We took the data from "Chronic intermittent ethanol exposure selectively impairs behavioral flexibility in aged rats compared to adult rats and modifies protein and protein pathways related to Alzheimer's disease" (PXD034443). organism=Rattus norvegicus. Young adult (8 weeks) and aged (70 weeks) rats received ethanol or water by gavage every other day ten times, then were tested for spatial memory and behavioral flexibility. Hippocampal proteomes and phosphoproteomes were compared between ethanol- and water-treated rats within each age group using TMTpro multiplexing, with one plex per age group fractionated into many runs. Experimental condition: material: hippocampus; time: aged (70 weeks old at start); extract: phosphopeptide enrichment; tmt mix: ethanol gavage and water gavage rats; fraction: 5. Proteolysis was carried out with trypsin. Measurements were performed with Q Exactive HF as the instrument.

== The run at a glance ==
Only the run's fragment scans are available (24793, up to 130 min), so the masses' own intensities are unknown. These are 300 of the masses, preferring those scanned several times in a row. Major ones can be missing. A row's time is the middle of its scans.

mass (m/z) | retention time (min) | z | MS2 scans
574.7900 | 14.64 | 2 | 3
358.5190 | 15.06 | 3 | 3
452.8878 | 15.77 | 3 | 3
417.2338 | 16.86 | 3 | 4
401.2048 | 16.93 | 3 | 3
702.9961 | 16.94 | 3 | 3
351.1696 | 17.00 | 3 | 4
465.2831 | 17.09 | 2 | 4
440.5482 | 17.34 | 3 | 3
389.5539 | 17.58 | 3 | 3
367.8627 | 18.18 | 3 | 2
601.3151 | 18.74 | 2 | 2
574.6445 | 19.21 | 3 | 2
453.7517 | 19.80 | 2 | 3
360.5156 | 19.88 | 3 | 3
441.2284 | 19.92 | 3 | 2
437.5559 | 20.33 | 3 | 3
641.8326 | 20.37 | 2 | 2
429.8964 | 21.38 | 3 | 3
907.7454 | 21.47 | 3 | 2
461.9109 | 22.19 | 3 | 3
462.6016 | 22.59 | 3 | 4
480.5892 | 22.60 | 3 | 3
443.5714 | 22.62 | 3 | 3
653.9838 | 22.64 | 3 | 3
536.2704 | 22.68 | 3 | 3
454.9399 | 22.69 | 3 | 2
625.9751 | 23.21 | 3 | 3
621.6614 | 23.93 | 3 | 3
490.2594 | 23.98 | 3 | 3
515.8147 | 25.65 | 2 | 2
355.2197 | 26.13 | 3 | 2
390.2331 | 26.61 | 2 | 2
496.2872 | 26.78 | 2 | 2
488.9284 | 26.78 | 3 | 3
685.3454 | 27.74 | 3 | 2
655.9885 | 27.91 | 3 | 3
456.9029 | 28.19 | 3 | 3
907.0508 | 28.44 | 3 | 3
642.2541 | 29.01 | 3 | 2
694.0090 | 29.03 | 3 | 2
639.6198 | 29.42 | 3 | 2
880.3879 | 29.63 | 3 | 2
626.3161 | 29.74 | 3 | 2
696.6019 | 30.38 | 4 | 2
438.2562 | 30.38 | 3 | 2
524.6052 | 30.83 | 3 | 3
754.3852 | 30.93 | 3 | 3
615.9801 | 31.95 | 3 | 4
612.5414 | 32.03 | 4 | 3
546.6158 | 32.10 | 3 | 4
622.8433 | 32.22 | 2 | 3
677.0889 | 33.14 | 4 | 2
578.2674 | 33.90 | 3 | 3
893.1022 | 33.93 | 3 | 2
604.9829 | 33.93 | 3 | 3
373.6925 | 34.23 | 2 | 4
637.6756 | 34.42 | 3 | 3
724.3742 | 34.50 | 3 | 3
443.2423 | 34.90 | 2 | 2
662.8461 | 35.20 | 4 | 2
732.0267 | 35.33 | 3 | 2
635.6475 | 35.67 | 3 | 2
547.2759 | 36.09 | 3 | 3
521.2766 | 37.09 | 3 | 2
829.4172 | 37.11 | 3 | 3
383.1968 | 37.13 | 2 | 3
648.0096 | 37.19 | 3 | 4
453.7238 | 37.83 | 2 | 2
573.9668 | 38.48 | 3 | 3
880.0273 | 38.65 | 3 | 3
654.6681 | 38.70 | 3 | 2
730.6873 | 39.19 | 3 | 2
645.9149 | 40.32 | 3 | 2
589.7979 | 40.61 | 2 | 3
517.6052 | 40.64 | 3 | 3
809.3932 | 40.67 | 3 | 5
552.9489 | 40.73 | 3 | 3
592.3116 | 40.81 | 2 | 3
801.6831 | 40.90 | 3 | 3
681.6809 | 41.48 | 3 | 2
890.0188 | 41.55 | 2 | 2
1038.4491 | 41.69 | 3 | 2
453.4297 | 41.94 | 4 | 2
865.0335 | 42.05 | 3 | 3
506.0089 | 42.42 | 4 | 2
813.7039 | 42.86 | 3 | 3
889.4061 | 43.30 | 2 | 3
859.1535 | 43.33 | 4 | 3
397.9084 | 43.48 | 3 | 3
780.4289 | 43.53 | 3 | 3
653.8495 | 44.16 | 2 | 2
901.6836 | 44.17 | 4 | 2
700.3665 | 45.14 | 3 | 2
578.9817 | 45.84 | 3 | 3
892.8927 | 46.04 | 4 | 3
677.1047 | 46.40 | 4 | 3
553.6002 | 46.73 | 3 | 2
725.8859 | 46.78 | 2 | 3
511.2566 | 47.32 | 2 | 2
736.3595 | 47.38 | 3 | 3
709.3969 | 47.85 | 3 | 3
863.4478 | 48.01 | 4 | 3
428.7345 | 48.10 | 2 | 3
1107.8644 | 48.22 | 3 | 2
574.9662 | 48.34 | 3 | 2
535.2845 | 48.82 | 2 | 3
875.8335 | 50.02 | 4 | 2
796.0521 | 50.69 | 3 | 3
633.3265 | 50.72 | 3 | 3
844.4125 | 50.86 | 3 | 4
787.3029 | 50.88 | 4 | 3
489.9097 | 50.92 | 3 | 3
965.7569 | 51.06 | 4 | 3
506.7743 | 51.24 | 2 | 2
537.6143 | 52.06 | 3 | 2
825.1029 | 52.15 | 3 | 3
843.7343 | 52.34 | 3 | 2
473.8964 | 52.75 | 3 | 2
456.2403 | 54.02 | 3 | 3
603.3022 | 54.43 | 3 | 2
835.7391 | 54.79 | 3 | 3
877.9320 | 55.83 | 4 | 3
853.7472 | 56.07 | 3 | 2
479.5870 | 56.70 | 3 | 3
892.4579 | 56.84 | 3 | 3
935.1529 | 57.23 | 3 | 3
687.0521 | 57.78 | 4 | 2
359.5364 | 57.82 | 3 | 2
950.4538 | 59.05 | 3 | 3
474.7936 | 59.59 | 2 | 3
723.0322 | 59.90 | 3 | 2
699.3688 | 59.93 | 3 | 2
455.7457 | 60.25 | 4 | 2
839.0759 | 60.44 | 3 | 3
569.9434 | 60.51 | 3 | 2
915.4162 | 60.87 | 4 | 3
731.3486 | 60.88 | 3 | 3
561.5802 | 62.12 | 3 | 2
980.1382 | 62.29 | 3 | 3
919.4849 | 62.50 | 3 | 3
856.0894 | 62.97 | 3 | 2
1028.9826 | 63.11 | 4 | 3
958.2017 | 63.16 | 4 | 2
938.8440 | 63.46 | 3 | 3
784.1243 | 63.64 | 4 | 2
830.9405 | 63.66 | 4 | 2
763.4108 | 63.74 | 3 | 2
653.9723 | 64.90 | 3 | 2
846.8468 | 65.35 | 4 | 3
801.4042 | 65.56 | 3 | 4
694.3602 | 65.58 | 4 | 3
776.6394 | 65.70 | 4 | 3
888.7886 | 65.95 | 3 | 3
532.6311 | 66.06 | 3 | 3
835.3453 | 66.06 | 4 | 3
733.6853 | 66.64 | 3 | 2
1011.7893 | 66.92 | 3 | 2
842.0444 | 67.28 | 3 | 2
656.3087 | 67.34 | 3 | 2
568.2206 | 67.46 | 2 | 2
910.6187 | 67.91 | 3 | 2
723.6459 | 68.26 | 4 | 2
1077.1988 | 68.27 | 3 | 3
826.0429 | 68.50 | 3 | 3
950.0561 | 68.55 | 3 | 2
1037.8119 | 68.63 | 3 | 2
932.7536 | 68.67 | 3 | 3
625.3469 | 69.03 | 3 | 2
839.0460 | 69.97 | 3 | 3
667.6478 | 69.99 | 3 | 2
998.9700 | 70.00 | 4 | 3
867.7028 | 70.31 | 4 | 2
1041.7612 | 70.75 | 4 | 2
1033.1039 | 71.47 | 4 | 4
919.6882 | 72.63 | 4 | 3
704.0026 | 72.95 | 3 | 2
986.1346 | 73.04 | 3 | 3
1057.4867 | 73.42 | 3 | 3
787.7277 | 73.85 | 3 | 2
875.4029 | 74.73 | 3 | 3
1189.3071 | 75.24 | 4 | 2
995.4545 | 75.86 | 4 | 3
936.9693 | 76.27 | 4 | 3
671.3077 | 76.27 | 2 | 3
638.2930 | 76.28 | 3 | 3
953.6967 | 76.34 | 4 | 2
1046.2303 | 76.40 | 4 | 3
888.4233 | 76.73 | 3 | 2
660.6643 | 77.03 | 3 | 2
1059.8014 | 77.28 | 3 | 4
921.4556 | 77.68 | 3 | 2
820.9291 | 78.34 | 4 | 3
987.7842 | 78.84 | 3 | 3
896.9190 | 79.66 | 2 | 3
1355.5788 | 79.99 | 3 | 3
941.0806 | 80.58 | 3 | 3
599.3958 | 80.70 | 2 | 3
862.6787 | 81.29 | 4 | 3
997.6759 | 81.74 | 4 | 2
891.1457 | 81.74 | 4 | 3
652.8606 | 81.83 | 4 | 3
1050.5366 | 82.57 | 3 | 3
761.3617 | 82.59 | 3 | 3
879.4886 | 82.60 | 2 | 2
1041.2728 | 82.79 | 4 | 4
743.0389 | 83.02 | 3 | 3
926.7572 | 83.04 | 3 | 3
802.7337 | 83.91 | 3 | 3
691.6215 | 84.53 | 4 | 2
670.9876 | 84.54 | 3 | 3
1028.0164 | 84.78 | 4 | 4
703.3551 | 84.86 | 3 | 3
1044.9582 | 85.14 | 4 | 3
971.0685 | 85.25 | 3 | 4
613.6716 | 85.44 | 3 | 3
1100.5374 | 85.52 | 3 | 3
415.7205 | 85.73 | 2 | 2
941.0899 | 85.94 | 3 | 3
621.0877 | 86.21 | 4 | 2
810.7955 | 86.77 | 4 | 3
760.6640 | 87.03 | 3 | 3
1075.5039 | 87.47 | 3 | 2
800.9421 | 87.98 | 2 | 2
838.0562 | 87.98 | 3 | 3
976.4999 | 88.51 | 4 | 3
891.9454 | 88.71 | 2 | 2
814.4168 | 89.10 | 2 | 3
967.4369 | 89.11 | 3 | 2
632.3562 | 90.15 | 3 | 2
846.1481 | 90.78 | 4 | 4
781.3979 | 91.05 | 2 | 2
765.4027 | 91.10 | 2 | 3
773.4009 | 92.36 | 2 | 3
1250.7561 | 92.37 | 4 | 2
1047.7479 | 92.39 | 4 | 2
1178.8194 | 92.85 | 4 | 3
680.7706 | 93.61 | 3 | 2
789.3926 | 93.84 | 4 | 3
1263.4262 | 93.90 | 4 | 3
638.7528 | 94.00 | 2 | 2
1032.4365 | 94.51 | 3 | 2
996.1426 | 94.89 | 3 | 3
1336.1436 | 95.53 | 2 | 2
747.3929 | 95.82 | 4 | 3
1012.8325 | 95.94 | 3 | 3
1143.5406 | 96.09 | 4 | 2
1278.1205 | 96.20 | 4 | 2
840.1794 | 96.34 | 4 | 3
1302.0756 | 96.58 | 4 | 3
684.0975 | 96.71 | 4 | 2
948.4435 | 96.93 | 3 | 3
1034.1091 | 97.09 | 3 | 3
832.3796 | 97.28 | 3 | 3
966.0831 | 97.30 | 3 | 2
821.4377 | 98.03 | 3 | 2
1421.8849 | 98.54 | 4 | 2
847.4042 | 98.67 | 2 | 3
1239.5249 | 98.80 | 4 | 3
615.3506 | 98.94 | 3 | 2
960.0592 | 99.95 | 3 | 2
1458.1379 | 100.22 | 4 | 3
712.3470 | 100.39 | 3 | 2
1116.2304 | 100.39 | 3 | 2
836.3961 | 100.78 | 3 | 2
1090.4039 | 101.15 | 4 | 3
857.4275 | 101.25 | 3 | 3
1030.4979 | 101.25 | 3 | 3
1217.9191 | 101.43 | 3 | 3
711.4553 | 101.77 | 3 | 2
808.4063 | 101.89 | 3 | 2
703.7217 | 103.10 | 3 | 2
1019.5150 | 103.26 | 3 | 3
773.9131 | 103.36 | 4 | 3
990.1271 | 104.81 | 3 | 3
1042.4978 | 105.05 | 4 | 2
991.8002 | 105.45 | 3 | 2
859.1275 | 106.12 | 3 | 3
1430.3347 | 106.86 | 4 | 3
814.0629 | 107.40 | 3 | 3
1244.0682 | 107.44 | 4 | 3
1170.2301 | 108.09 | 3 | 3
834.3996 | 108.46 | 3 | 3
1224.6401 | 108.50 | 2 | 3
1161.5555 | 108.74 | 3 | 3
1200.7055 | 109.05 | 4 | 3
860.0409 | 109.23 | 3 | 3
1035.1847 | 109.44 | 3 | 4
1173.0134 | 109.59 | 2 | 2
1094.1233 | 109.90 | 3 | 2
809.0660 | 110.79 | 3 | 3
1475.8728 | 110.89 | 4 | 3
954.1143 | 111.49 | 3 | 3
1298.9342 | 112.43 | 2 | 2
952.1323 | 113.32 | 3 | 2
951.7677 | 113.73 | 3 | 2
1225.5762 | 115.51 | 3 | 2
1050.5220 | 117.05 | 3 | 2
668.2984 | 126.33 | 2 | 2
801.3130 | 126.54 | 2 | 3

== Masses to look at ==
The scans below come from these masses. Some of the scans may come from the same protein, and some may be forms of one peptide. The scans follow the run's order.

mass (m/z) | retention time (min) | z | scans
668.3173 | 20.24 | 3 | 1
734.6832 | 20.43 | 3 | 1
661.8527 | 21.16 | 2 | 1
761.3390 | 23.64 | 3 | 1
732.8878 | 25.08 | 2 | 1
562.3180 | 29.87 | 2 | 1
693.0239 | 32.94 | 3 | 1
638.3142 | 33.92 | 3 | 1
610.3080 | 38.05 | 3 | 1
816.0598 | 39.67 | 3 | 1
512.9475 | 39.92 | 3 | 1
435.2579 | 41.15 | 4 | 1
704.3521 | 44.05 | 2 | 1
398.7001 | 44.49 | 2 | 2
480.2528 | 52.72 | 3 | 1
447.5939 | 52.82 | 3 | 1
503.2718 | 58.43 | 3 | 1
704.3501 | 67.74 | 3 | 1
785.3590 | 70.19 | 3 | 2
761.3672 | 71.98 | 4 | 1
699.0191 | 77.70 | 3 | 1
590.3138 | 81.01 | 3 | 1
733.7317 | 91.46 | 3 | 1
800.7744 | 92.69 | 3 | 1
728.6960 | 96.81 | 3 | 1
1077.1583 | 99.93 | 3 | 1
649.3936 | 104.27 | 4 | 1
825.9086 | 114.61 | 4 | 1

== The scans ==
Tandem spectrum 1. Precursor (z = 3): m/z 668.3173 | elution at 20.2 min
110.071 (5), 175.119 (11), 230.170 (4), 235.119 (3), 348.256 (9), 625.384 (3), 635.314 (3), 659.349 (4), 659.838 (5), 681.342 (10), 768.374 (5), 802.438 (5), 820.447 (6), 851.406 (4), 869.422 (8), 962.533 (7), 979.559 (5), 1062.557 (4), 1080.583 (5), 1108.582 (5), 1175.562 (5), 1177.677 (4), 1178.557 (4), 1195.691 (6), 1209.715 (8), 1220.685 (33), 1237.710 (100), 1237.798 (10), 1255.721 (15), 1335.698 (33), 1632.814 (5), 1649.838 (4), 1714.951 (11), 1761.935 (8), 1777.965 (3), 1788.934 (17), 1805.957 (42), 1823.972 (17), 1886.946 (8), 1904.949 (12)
Matched peaks:
ion	m/z
y1	175.119
y7	681.342
y8	768.374
y9	869.422
y9-H2O	851.406
b6-H3PO4	802.438
a1	348.256
imm H	110.071
Match: [TMTpro]-AQATGS[Phospho]PHTSPTHGGGR
ID confidence: 0.60
Next best: [TMTpro]-AQATGSPHT[Phospho]SPTHGGGR (0.20); [TMTpro]-AQAT[Phospho]GSPHTSPTHGGGR (0.05)

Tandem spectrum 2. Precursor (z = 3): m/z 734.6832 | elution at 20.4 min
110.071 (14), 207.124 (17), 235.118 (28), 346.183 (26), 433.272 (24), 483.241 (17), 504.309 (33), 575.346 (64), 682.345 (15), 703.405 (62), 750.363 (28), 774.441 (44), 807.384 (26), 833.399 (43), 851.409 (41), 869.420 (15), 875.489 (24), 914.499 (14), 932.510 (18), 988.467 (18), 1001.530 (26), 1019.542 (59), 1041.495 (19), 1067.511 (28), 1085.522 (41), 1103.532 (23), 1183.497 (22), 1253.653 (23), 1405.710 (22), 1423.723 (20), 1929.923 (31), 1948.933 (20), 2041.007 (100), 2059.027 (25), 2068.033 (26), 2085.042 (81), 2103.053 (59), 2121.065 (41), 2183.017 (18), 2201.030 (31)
Matched peaks:
ion	m/z
y4	346.183
y5	483.241
y11	1183.497
b1	433.272
b2	504.309
b3	575.346
b4	703.405
b5	774.441
b6	875.489
b7	932.510
b8	1019.542
b10	1253.653
y8-H3PO4	750.363
y9-H3PO4	851.409
y10-H3PO4	988.467
y11-H3PO4	1085.522
b7-H2O	914.499
b8-H2O	1001.530
b12-H3PO4	1423.723
internal-PH-CO	207.124
internal-PH	235.118
imm H	110.071
Match: [TMTpro]-QAAQATGSPHTS[Phospho]PTHGGGR
ID confidence: 0.70
Next best: [TMTpro]-QAAQATGSPHTSPT[Phospho]HGGGR (0.30)

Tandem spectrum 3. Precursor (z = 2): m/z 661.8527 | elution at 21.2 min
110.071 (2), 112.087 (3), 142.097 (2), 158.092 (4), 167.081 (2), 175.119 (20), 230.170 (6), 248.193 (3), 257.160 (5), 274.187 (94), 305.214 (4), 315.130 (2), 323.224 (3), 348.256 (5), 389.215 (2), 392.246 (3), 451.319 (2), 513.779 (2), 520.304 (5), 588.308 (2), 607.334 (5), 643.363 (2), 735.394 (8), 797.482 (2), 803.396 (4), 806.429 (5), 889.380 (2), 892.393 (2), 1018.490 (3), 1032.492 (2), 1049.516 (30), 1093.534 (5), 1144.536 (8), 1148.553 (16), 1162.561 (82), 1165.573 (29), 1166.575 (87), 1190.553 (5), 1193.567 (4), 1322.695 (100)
Matched peaks:
ion	m/z
y1	175.119
y2	274.187
y3	389.215
y5	588.308
y7	803.396
b1	392.246
b2	520.304
b3	607.334
b4	735.394
b5	806.429
b7	1049.516
y1-NH3	158.092
y2-NH3	257.160
b7-NH3	1032.492
p	1322.695
internal-AQD	315.130
imm R-NH3	112.087
cleaved tag	305.214
Match: [TMTpro]-SQSQAQDVR
ID confidence: 0.99

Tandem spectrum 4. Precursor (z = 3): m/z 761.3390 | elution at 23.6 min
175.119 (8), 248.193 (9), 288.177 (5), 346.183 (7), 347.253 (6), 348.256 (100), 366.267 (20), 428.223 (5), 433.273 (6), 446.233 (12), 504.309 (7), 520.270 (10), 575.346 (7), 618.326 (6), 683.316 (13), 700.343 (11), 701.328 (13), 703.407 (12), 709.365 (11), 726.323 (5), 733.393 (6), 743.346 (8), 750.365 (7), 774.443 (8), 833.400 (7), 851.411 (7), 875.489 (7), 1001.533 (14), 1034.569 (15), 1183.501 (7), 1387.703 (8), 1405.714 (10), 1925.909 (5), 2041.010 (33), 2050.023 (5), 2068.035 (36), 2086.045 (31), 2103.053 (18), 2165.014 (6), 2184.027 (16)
Matched peaks:
ion	m/z
y1	175.119
y4	346.183
y11	1183.501
b1	433.273
b2	504.309
b3	575.346
b4	703.407
b5	774.443
b6	875.489
y8-H3PO4	750.365
y9-H3PO4	851.411
b8-H3PO4	1001.533
b10-H3PO4++	618.326
Match: [TMTpro]-QAAQATGS[Phospho]PHTS[Phospho]PTHGGGR
ID confidence: 0.70
Next best: [TMTpro]-QAAQATGS[Phospho]PHTSPT[Phospho]HGGGR (0.25)

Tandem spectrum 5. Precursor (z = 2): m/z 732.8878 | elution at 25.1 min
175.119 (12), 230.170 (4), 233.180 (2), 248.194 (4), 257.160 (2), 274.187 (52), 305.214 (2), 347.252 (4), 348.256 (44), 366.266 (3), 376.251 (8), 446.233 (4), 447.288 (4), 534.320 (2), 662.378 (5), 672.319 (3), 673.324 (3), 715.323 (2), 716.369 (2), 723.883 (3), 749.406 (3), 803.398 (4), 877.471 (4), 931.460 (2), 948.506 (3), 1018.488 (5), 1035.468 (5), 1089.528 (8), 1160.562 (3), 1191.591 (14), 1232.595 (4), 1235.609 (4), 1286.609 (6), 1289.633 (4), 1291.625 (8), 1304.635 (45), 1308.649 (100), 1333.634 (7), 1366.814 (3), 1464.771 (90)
Compared with scan 3, this peptide measures about 142.07 Da heavier. The peaks in common include scan 3's y1, y2 and y7. Moved by the same mass: scan 3's b1 to 534.320 (b3 here), b2 to 662.378 (b4 here), b3 to 749.406 (b5 here), b4 to 877.471 (b6 here), b5 to 948.506 (b7 here).
Matched peaks:
ion	m/z
y1	175.119
y2	274.187
y6	716.369
y7	803.398
y8	931.460
y9	1018.488
y10	1089.528
b1	376.251
b2	447.288
b3	534.320
b4	662.378
b5	749.406
b6	877.471
b7	948.506
b9	1191.591
y2-NH3	257.160
a1	348.256
p-H2O++	723.883
p	1464.771
cleaved tag	305.214
Match: [TMTpro]-AASQSQAQDVR
ID confidence: 0.99

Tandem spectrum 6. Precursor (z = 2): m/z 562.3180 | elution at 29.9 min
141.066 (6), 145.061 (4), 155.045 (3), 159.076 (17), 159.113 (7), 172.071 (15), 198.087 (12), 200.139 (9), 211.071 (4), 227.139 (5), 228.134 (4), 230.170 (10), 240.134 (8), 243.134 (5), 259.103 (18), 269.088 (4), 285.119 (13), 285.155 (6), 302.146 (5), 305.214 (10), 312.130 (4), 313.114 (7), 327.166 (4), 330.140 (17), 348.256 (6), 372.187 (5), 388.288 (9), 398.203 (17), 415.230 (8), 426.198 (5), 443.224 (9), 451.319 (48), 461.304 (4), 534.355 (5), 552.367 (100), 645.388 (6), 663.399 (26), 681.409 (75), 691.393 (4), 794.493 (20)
Matched peaks:
ion	m/z
y1	451.319
y2	552.367
y3	681.409
y4	794.493
b2	159.076
b4	330.140
b5	443.224
y2-H2O	534.355
y3-H2O	663.399
b2-H2O	141.066
b3-H2O	198.087
b4-H2O	312.130
b4-NH3	313.114
b5-NH3	426.198
a4	302.146
a5	415.230
internal-SG	145.061
internal-GN	172.071
internal-NL-CO	200.139
internal-NL	228.134
internal-LE	243.134
internal-SGN	259.103
internal-GNL	285.155
internal-SGNL	372.187
cleaved tag	305.214
Match: ASGNLETK[TMTpro]
ID confidence: 0.95

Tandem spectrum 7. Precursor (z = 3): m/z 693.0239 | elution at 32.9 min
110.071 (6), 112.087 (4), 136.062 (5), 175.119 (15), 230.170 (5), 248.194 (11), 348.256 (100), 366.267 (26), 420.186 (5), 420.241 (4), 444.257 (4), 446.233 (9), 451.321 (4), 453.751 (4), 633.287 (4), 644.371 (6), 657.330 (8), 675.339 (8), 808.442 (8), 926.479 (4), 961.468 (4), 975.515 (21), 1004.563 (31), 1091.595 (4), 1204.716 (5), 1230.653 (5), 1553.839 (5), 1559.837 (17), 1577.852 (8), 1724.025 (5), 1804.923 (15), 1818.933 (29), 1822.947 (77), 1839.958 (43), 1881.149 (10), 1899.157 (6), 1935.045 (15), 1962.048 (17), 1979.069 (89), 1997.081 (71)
Matched peaks:
ion	m/z
y1	175.119
y4	444.257
y7	808.442
y9	1004.563
b1	420.241
b5++	453.751
y14-H3PO4	1559.837
b6-H3PO4	975.515
imm H	110.071
imm R-NH3	112.087
Match: [TMTpro]-DTTQRS[Phospho]PVHVQPTAR
ID confidence: 0.55
Next best: [TMTpro]-DT[Phospho]TQRSPVHVQPTAR (0.20); [TMTpro]-DTT[Phospho]QRSPVHVQPTAR (0.10)

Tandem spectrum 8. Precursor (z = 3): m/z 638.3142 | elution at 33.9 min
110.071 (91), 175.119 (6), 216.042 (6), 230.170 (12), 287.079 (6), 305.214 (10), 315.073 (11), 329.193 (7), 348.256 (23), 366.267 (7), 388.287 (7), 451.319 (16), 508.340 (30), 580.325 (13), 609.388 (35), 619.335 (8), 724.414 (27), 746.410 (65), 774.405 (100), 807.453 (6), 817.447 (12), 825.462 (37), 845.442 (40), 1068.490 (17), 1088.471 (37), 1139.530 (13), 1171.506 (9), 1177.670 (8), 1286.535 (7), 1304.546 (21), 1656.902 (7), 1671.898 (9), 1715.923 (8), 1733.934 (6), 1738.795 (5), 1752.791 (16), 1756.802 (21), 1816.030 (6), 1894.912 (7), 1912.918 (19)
Matched peaks:
ion	m/z
y1	451.319
y2	508.340
y3	609.388
y4	724.414
y5	825.462
y6	1068.490
y7	1139.530
b3	580.325
b5	774.405
b6	845.442
b7	1088.471
b9	1304.546
y5-H2O	807.453
b4-H2O	619.335
b8-H2O	1171.506
b9-H2O	1286.535
a5	746.410
a6	817.447
p	1912.918
internal-AY[Phospho]-CO	287.079
internal-AY[Phospho]	315.073
imm H	110.071
imm Y(ph)	216.042
cleaved tag	305.214
Match: [TMTpro]-STSGHAY[Phospho]TDTGK[TMTpro]
ID confidence: 0.99

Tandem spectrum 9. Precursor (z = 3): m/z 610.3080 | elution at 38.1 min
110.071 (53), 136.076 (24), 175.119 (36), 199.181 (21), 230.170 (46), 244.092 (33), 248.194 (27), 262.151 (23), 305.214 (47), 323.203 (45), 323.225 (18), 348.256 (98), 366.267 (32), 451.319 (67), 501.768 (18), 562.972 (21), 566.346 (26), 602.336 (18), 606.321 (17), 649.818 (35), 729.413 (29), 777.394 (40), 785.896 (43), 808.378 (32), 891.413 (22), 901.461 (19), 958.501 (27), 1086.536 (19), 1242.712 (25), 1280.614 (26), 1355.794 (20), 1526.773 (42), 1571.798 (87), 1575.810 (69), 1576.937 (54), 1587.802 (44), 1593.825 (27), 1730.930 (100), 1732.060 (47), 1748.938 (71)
Matched peaks:
ion	m/z
y1	451.319
y2	566.346
y3	729.413
y5	901.461
y7	1086.536
b3-H3PO4++	323.203
b7-H3PO4++	501.768
b9-H3PO4	1280.614
imm Y	136.076
cleaved tag	305.214
Match: [TMTpro]-RTT[Phospho]ANGDYDK[TMTpro]
ID confidence: 0.65
Next best: [TMTpro]-RT[Phospho]TANGDYDK[TMTpro] (0.20)

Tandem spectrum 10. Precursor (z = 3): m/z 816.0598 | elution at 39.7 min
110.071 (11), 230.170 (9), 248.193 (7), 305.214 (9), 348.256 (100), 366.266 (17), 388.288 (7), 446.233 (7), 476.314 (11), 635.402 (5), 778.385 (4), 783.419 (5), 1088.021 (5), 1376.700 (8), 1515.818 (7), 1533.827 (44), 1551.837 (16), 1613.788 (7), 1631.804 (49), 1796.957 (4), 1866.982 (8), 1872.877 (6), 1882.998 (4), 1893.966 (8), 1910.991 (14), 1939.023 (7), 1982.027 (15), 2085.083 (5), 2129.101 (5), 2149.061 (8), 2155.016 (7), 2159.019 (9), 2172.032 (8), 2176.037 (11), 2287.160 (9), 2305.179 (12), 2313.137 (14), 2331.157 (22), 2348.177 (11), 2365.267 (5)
Matched peaks: no ion series assigned
Match: no confident match

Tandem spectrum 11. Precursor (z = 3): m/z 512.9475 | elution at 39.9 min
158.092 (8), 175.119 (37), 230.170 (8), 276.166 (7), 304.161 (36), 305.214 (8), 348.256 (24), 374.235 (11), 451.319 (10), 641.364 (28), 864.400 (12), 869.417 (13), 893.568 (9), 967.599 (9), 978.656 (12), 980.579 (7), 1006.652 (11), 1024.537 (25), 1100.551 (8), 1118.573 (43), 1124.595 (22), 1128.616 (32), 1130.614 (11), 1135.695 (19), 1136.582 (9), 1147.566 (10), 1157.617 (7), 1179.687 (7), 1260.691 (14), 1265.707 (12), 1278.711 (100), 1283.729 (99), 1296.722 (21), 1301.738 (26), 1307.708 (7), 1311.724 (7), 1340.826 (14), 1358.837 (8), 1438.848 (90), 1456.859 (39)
Matched peaks:
ion	m/z
y1	175.119
y2	304.161
y1-NH3	158.092
b3-H3PO4	893.568
b4-H3PO4	1006.652
b5-H3PO4	1135.695
cleaved tag	305.214
Match: [TMTpro]-SK[TMTpro]S[Phospho]IEER
ID confidence: 0.45
Next best: [TMTpro]-S[Phospho]K[TMTpro]SIEER (0.45)

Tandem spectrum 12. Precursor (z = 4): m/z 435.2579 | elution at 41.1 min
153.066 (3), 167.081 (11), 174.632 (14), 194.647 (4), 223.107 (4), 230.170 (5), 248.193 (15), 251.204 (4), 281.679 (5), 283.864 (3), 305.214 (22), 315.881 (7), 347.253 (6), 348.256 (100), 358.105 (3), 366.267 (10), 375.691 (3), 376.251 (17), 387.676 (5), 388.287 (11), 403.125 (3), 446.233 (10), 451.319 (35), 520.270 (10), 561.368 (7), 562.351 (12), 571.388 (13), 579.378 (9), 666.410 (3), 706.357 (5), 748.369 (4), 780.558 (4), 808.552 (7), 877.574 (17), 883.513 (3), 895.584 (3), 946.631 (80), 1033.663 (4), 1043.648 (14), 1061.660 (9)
Matched peaks:
ion	m/z
y1	451.319
y2	579.378
y3	666.410
b1	376.251
b2	808.552
y2-H2O	561.368
y2-NH3	562.351
y2-NH3++	281.679
b3-H3PO4	877.574
b5-H3PO4	1061.660
a1	348.256
a2	780.558
cleaved tag	305.214
Match: [TMTpro]-AK[TMTpro]S[Phospho]PSQK[TMTpro]
ID confidence: 0.70
Next best: [TMTpro]-AK[TMTpro]SPS[Phospho]QK[TMTpro] (0.25)

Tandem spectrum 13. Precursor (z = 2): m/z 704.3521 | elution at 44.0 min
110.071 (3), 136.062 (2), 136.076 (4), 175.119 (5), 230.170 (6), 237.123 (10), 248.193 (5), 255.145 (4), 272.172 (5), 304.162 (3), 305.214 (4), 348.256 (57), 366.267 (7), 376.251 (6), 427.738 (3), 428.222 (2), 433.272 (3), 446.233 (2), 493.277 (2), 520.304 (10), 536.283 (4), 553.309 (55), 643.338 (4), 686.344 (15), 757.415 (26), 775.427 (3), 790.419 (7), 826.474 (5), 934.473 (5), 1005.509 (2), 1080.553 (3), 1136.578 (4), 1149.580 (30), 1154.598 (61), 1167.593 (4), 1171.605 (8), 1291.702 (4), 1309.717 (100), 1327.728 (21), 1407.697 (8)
Matched peaks:
ion	m/z
y1	175.119
y2	272.172
y5	553.309
b1	376.251
b2	433.272
b3	520.304
y2-NH3	255.145
y5-NH3	536.283
y8-H3PO4	790.419
y10-H3PO4	934.473
b6-H3PO4	757.415
a1	348.256
p	1407.697
cleaved tag	305.214
Match: [TMTpro]-AGSPAS[Phospho]PPSPR
ID confidence: 0.99

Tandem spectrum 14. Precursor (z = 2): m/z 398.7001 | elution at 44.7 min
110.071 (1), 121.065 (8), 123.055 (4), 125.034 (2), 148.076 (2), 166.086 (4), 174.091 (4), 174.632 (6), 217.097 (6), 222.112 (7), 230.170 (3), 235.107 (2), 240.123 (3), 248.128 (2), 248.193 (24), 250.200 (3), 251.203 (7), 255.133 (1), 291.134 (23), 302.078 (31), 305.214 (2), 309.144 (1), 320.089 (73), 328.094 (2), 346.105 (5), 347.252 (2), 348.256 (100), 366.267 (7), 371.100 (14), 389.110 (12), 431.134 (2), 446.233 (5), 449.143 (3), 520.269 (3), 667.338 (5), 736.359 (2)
Matched peaks: no ion series assigned
Match: no peptide assigned

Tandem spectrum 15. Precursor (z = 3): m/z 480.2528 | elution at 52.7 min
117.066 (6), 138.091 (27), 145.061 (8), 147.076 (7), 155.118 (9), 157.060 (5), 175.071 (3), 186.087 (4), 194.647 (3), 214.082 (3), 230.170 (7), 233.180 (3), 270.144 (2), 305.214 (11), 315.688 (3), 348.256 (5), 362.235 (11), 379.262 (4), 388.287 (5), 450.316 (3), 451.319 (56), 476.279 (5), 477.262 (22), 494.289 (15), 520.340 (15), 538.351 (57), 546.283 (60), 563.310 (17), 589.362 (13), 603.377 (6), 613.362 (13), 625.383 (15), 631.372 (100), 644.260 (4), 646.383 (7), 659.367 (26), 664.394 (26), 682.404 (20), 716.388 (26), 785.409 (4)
Matched peaks:
ion	m/z
y1	451.319
y2	538.351
y3	625.383
y4	682.404
b1	362.235
b2	477.262
b3	644.260
y2-H2O	520.340
y4-H2O	664.394
b3-H3PO4	546.283
b4-H3PO4	659.367
b5-H3PO4	716.388
internal-GS-CO	117.066
internal-GS	145.061
internal-SS-CO	147.076
internal-SS-H2O	157.060
internal-SS	175.071
cleaved tag	305.214
Match: [TMTpro]-GDS[Phospho]IGSSK[TMTpro]
ID confidence: 0.99

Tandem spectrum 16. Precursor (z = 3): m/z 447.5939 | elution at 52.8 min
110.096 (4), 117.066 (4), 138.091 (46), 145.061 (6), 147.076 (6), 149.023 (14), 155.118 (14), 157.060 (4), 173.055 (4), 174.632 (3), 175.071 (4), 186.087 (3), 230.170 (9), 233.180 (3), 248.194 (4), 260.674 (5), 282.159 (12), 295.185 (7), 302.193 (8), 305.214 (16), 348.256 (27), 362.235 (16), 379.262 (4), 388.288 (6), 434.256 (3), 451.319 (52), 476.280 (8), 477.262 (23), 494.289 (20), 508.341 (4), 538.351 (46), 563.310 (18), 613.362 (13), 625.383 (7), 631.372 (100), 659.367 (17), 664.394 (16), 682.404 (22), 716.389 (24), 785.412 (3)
Relative to scan 15, this peptide measures about 97.98 Da lighter. The peaks in common include scan 15's b1, b2, y1, y2, y3 and y4.
Matched peaks:
ion	m/z
y1	451.319
y2	538.351
y3	625.383
y4	682.404
b1	362.235
b2	477.262
b4	659.367
b5	716.389
y2-H2O++	260.674
y4-H2O	664.394
b6-H2O	785.412
a4	631.372
cleaved tag	305.214
Match: [TMTpro]-GDS[Dehydrated]IGSSK[TMTpro]
ID confidence: 0.85

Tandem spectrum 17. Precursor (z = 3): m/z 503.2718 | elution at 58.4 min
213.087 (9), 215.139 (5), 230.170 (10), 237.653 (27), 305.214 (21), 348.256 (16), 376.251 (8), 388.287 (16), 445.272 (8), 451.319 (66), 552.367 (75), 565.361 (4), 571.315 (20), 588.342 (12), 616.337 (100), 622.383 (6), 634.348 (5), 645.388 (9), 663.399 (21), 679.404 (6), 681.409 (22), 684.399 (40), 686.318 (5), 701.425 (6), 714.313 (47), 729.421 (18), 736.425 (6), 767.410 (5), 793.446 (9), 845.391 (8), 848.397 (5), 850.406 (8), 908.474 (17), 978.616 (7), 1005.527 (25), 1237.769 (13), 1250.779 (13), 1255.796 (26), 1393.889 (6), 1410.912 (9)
Against scan 6, this peptide measures about 384.17 Da heavier. Shared peaks include that scan's y1, y2 and y3. Shifted by that mass: that scan's b4 to 714.313.
Matched peaks:
ion	m/z
y1	451.319
y2	552.367
y3	681.409
b1	376.251
b4	714.313
y3-H2O	663.399
b2-H3PO4	445.272
b4-H3PO4	616.337
b5-H3PO4	729.421
a1	348.256
a4	686.318
cleaved tag	305.214
Match: [TMTpro]-AS[Phospho]GNLETK[TMTpro]
ID confidence: 0.90
Next best: [TMTpro]-AS[Phospho]GNIETK[TMTpro] (0.05)

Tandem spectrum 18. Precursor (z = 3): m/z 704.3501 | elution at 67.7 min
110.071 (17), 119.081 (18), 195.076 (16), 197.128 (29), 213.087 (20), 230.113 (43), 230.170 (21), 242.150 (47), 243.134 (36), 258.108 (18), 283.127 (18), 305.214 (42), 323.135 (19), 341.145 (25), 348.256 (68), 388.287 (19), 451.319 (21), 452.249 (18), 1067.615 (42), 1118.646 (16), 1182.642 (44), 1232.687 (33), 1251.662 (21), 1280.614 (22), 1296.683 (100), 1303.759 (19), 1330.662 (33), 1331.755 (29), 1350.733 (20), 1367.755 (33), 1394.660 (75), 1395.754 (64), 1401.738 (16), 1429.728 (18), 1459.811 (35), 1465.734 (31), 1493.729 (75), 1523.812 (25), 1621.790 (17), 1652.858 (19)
Matched peaks:
ion	m/z
b1	452.249
b5	1280.614
b6	1394.660
b7	1493.729
b8	1621.790
y2-H2O	242.150
y2-NH3	243.134
b4-H3PO4	1067.615
b5-H3PO4	1182.642
b6-H3PO4	1296.683
b6-CH4SO	1330.662
b7-H3PO4	1395.754
b7-CH4SO	1429.728
b8-H3PO4	1523.812
b9-H3PO4	1652.858
a7	1465.734
internal-TQ	230.113
internal-QE	258.108
cleaved tag	305.214
Match: [TMTpro]-M[Oxidation]NS[Phospho]K[TMTpro]DNVQETQI
ID confidence: 0.99

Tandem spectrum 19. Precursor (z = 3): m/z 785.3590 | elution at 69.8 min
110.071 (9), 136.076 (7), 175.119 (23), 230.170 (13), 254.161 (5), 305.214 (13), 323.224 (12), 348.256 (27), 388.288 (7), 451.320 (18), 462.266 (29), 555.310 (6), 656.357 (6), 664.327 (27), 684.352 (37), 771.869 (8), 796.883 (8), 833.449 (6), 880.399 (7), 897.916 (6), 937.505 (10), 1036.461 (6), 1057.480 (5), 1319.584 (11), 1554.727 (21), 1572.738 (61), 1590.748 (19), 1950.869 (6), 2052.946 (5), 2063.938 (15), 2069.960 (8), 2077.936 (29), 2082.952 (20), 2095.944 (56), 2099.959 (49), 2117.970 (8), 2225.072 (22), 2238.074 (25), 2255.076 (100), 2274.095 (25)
Matched peaks:
ion	m/z
y1	175.119
y4	462.266
y6	664.327
y8	880.399
b2	555.310
b3	684.352
b5	937.505
y10-H3PO4	1036.461
y12-H3PO4	1319.584
y14-H3PO4	1572.738
b11-H3PO4++	796.883
b13-H3PO4++	897.916
a3	656.357
imm Y	136.076
cleaved tag	305.214
Match: [TMTpro]-YSEPRPWSS[Phospho]TDSDSSLR
ID confidence: 0.65
Next best: [TMTpro]-YSEPRPWS[Phospho]STDSDSSLR (0.30)

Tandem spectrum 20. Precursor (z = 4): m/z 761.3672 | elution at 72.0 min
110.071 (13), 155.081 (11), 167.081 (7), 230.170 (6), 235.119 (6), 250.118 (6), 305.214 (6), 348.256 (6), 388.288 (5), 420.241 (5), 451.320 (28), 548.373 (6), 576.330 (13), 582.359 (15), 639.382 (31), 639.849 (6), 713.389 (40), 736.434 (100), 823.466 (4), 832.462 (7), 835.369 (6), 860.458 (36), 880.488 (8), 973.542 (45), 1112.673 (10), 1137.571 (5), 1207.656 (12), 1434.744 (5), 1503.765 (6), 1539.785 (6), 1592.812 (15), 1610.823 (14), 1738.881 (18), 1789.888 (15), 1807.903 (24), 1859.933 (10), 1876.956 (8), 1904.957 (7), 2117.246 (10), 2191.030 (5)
Matched peaks:
ion	m/z
y1	451.320
y2	582.359
y3	639.382
y4	736.434
y5	823.466
y6	880.488
y8	1137.571
b1	420.241
b3	576.330
b4	713.389
b5	860.458
b6	973.542
b8	1207.656
b9++	639.849
b12	1539.785
b13	1610.823
b14	1738.881
b11-H2O	1434.744
b13-H2O	1592.812
b15-H3PO4	1807.903
b16-H3PO4	1904.957
a5	832.462
internal-PG	155.081
internal-PH	235.119
imm H	110.071
cleaved tag	305.214
Match: [TMTpro]-DGVHFLPHASSSAQS[Phospho]PC[Carbamidomethyl]GSPGMK[TMTpro]
ID confidence: 0.98

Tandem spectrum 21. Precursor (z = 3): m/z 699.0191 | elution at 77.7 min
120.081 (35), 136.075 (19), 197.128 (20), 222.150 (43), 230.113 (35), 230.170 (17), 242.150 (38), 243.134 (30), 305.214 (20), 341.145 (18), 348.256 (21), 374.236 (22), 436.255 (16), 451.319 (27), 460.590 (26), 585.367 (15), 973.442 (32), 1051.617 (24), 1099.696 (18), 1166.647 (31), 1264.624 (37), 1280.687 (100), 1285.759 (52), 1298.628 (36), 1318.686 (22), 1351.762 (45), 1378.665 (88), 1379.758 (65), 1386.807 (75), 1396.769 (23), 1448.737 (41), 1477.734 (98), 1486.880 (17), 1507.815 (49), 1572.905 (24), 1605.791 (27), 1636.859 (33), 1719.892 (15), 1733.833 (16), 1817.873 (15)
Compared with scan 18, this peptide measures about 15.99 Da lighter. Shifted by that mass: that scan's b1 to 436.255, b5 to 1264.624, b6 to 1378.665, b7 to 1477.734, b8 to 1605.791.
Matched peaks:
ion	m/z
b1	436.255
b5	1264.624
b6	1378.665
b7	1477.734
b8	1605.791
y2-H2O	242.150
y2-NH3	243.134
b4-H3PO4	1051.617
b5-H3PO4	1166.647
b6-H3PO4	1280.687
b7-H3PO4	1379.758
b8-H3PO4	1507.815
b9-H3PO4	1636.859
b10-H2O	1817.873
internal-TQ	230.113
cleaved tag	305.214
Match: [TMTpro]-MNS[Phospho]K[TMTpro]DNVQETQI
ID confidence: 0.99

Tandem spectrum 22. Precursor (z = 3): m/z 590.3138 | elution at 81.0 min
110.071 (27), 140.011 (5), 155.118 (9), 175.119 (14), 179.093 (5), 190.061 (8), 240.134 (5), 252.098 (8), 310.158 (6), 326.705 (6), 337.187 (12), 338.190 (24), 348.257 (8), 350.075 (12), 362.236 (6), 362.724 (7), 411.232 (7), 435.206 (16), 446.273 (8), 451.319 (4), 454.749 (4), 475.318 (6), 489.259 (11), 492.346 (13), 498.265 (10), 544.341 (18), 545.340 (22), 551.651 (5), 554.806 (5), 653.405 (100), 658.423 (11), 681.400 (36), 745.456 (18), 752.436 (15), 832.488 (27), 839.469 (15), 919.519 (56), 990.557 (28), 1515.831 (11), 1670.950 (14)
Matched peaks:
ion	m/z
y1	175.119
y4	446.273
y5	545.340
y6	658.423
y7	745.456
y8	832.488
y9	919.519
y10	990.557
b1	362.236
b2	475.318
b3-H3PO4	544.341
b4-H3PO4	681.400
b5-H3PO4	752.436
b6-H3PO4	839.469
imm H	110.071
Match: [TMTpro]-GIS[Phospho]HASSSIVSLAR
ID confidence: 0.99

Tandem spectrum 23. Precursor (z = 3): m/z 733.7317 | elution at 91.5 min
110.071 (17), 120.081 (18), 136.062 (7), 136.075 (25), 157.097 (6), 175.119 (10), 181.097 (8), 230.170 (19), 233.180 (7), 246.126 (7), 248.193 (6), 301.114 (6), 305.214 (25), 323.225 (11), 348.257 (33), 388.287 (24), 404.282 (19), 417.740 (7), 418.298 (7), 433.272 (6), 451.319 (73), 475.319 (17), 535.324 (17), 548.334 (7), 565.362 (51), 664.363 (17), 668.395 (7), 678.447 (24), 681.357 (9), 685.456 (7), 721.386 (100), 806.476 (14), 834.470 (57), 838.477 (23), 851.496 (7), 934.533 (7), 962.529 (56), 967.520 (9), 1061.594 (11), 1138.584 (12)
Matched peaks:
ion	m/z
y1	451.319
y2	565.362
y3	678.447
y4	838.477
y5	967.520
y7	1138.584
b1	404.282
b2	535.324
b3	664.363
b4	721.386
b5	834.470
b6	962.529
b7	1061.594
y2-NH3	548.334
a5	806.476
a6	934.533
internal-VG	157.097
internal-GNE	301.114
cleaved tag	305.214
Match: [TMTpro]-VMEGLQVGNEC[Carbamidomethyl]LNK[TMTpro]
ID confidence: 0.99

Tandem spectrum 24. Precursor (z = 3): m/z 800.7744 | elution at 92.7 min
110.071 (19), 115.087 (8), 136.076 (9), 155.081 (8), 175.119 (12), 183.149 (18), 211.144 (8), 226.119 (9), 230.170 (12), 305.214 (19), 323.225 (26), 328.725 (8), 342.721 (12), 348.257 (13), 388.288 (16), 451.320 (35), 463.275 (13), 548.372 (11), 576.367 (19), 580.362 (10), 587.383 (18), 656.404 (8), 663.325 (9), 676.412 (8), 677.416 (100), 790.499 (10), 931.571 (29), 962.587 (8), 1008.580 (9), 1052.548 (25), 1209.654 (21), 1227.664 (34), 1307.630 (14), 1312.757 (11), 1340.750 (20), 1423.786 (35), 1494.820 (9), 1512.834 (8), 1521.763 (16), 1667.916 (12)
Matched peaks:
ion	m/z
y1	451.320
y2	580.362
y3	677.416
y4	790.499
y6	962.587
b3	656.404
b9++	663.325
b6-H3PO4++	463.275
b9-H3PO4	1227.664
b9-H2O	1307.630
b10-H3PO4	1340.750
b11-H2O	1521.763
b12-H3PO4	1512.834
internal-IP-CO	183.149
internal-IP	211.144
imm H	110.071
cleaved tag	305.214
Match: [TMTpro]-LTHS[Phospho]LSTSNITAIPEK[TMTpro]
ID confidence: 0.55
Next best: [TMTpro]-LTHSLS[Phospho]TSNITAIPEK[TMTpro] (0.40)

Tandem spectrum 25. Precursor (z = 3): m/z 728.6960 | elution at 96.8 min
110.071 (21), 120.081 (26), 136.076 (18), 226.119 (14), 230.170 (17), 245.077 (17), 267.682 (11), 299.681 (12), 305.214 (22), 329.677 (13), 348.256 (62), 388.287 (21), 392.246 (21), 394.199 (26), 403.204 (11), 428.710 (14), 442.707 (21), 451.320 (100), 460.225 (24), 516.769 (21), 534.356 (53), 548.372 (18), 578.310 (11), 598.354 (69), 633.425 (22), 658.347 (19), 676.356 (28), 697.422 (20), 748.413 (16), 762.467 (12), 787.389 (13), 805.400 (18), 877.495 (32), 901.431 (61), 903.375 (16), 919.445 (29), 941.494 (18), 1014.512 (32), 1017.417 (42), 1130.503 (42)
Matched peaks:
ion	m/z
y1	451.320
y2	598.354
y2++	299.681
y3	697.422
y5	941.494
b1	392.246
b5	903.375
b6	1017.417
b7	1130.503
y2-CH4SO	534.356
y2-CH4SO++	267.682
y3-CH4SO	633.425
y4-CH4SO	762.467
y5-CH4SO	877.495
b4-H3PO4	676.356
b5-H3PO4	805.400
b6-H3PO4	919.445
cleaved tag	305.214
Match: [TMTpro]-SSS[Phospho]QENLLDEVM[Oxidation]K[TMTpro]
ID confidence: 0.55
Next best: [TMTpro]-SS[Phospho]SQENLLDEVM[Oxidation]K[TMTpro] (0.40)

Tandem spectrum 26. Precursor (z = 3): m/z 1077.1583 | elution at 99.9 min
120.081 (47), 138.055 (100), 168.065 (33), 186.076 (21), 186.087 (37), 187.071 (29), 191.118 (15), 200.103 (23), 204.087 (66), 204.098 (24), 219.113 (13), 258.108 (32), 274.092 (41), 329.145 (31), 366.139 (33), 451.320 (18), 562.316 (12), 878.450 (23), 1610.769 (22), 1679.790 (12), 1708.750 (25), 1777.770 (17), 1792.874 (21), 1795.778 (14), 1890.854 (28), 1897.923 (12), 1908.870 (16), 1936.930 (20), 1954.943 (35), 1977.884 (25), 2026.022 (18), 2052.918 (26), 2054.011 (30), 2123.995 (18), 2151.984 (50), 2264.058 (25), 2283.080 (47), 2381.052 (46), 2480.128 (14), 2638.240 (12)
Matched peaks:
ion	m/z
y2	204.098
b14	1708.750
b15	1795.778
b16	1908.870
b18	2052.918
b19	2151.984
b22	2381.052
b23	2480.128
y2-H2O	186.087
y2-NH3	187.071
y3-NH3	258.108
b3-H2O	562.316
b7-H3PO4	878.450
b14-H3PO4	1610.769
b15-H2O	1777.770
b16-H2O	1890.854
b17-H3PO4	1897.923
b17-H2O	1977.884
b18-H3PO4	1954.943
b19-H3PO4	2054.011
b22-H3PO4	2283.080
a19	2123.995
internal-AF-CO	191.118
internal-AQ	200.103
internal-AF	219.113
internal-QEA	329.145
imm F	120.081
Match: [TMTpro]-STSAGST[Phospho]PTHGPQDSLSGVGGDVQEAFAQG
ID confidence: 0.50
Next best: [TMTpro]-STSAGS[Phospho]TPTHGPQDSLSGVGGDVQEAFAQG (0.25); [TMTpro]-S[Phospho]TSAGSTPTHGPQDSLSGVGGDVQEAFAQG (0.05)

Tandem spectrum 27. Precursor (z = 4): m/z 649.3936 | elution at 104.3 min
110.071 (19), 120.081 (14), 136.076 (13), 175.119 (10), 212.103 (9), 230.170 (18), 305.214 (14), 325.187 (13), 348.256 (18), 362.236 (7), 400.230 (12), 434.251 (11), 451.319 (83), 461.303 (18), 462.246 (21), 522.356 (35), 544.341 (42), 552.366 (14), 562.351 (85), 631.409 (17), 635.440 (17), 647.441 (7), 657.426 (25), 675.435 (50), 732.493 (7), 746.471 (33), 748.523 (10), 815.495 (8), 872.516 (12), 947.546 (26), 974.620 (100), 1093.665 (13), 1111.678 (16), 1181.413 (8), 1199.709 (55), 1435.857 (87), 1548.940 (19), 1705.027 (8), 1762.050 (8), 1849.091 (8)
Matched peaks:
ion	m/z
y1	451.319
y2	522.356
y3	635.440
y4	748.523
y6	974.620
y7	1111.678
y10	1435.857
y11	1548.940
y13	1705.027
y14	1762.050
y15	1849.091
b1	362.236
b2	461.303
b3	562.351
b4	675.435
b5	746.471
b8	947.546
y7-H2O	1093.665
b3-H2O	544.341
b4-H2O	657.426
b6-H2O	815.495
b7-H2O	872.516
a4	647.441
internal-PN	212.103
internal-LPN	325.187
internal-PNIH	462.246
imm H	110.071
cleaved tag	305.214
Match: [TMTpro]-GVTIASGGVLPNIHPELLAK[TMTpro]
ID confidence: 0.99

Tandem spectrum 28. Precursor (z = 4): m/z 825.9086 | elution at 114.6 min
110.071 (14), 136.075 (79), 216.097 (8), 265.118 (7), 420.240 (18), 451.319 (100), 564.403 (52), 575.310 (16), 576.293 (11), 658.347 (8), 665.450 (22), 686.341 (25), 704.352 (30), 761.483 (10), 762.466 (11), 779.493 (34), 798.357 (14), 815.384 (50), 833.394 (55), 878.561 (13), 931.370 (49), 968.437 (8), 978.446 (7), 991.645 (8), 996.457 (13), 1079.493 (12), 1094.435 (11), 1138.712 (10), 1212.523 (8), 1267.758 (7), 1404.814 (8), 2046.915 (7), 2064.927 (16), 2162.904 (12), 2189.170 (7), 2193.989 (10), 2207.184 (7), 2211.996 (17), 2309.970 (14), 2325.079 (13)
Matched peaks:
ion	m/z
y1	451.319
y2	564.403
y3	665.450
y4	779.493
y5	878.561
y6	991.645
y7	1138.712
y8	1267.758
y9	1404.814
y17	2207.184
b1	420.240
b5	931.370
b6	1094.435
b16	2162.904
b17	2309.970
y4-H2O	761.483
y4-NH3	762.466
y17-H2O	2189.170
b3-H3PO4	576.293
b4-H3PO4	704.352
b5-H3PO4	833.394
b6-H3PO4	996.457
b8-H3PO4	1212.523
b15-H3PO4++	968.437
b16-H3PO4	2064.927
b17-H3PO4	2211.996
b18-H3PO4	2325.079
internal-NT	216.097
internal-YT	265.118
imm H	110.071
imm Y	136.075
Match: [TMTpro]-DSS[Phospho]QEYTDSTGIDLHEFLVNTLK[TMTpro]
ID confidence: 0.60
Next best: [TMTpro]-DS[Phospho]SQEYTDSTGIDLHEFLVNTLK[TMTpro] (0.40)

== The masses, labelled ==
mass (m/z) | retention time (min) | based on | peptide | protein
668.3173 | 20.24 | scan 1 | [TMTpro]-AQATGS[Phospho]PHTSPTHGGGR (site uncertain) | Dtnb
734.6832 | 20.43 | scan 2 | [TMTpro]-QAAQATGSPHTS[Phospho]PTHGGGR (site uncertain) | Dtnb
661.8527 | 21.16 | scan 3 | [TMTpro]-SQSQAQDVR | Idh3B
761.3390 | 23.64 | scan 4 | [TMTpro]-QAAQATGS[Phospho]PHTS[Phospho]PTHGGGR (site uncertain) | Dtnb
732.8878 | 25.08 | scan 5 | [TMTpro]-AASQSQAQDVR | Idh3B
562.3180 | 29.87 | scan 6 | ASGNLETK[TMTpro] | Vdac3
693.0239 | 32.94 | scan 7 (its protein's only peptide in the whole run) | [TMTpro]-DTTQRS[Phospho]PVHVQPTAR (site uncertain) | Ahnak2 (rests on one peptide)
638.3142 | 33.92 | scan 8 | [TMTpro]-STSGHAY[Phospho]TDTGK[TMTpro] | Vdac3
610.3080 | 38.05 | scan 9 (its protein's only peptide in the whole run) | [TMTpro]-RTT[Phospho]ANGDYDK[TMTpro] (site uncertain) | Cldn5 (rests on one peptide)
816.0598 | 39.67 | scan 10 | unknown | -
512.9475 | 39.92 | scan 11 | [TMTpro]-SK[TMTpro]S[Phospho]IEER (site uncertain) | R3hdm1
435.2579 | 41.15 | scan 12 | [TMTpro]-AK[TMTpro]S[Phospho]PSQK[TMTpro] (site uncertain) | Macroh2a1
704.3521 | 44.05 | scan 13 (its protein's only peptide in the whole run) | [TMTpro]-AGSPAS[Phospho]PPSPR | Lsm11 (rests on one peptide)
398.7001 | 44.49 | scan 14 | unknown | -
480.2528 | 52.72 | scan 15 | [TMTpro]-GDS[Phospho]IGSSK[TMTpro] | a variant or close relative of R3hdm1
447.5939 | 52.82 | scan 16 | [TMTpro]-GDS[Dehydrated]IGSSK[TMTpro] | a variant or close relative of R3hdm1
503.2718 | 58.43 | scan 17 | [TMTpro]-AS[Phospho]GNLETK[TMTpro] | Vdac3
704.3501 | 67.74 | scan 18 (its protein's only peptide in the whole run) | [TMTpro]-M[Oxidation]NS[Phospho]K[TMTpro]DNVQETQI | Lrrc4c (rests on one peptide)
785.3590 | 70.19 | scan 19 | [TMTpro]-YSEPRPWSS[Phospho]TDSDSSLR (site uncertain) | R3hdm1
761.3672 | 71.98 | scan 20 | [TMTpro]-DGVHFLPHASSSAQS[Phospho]PC[Carbamidomethyl]GSPGMK[TMTpro] | Ccdc88a
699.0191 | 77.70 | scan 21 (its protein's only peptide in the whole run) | [TMTpro]-MNS[Phospho]K[TMTpro]DNVQETQI | Lrrc4c (rests on one peptide)
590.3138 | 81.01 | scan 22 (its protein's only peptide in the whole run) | [TMTpro]-GIS[Phospho]HASSSIVSLAR | Otud7b (rests on one peptide)
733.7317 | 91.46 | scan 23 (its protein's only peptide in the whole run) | [TMTpro]-VMEGLQVGNEC[Carbamidomethyl]LNK[TMTpro] | Chmp6 (rests on one peptide)
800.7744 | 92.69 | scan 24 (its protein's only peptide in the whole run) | [TMTpro]-LTHS[Phospho]LSTSNITAIPEK[TMTpro] (site uncertain) | Mdm4 (rests on one peptide)
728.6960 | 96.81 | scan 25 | [TMTpro]-SSS[Phospho]QENLLDEVM[Oxidation]K[TMTpro] (site uncertain) | Ccdc88a
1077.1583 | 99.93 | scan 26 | [TMTpro]-STSAGST[Phospho]PTHGPQDSLSGVGGDVQEAFAQG (only a guess) | Dtnb, if the peptide is right
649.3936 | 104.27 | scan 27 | [TMTpro]-GVTIASGGVLPNIHPELLAK[TMTpro] | Macroh2a1
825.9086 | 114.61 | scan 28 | [TMTpro]-DSS[Phospho]QEYTDSTGIDLHEFLVNTLK[TMTpro] (site uncertain) | R3hdm1

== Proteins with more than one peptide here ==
- Scans 1, 2 and 4: 2 peptides of Dystrobrevin (Dtnb, A0A0G2JVM6). These scans cover residues 494-512 of its 585 residues. Scan 26 may belong here too.
- Scans 3 and 5: 2 peptides of Isocitrate dehydrogenase [NAD] subunit beta, mitochondrial (Idh3B, Q68FX0). These scans cover residues 34-44 of its 385 residues.
- Scans 6, 8 and 17: 2 peptides of Non-selective voltage-gated ion channel VDAC3 (Vdac3, Q9R1Z0). These scans cover residues 42-61 of its 283 residues.
- Scans 11, 15, 16, 19 and 28: 4 peptides of R3H domain containing 1 (R3hdm1, F1LNT3) or of its close relatives.
- Scans 12 and 27: 2 peptides of Core histone macro-H2A.1 (Macroh2a1, Q02874). These scans cover residues 97-116 and 136-142 of its 368 residues.
- Scans 20 and 25: 2 peptides of Coiled coil domain containing 88A (Ccdc88a, A0ABK0LW68). These scans cover residues 219-241 and 1702-1714 of its 2016 residues.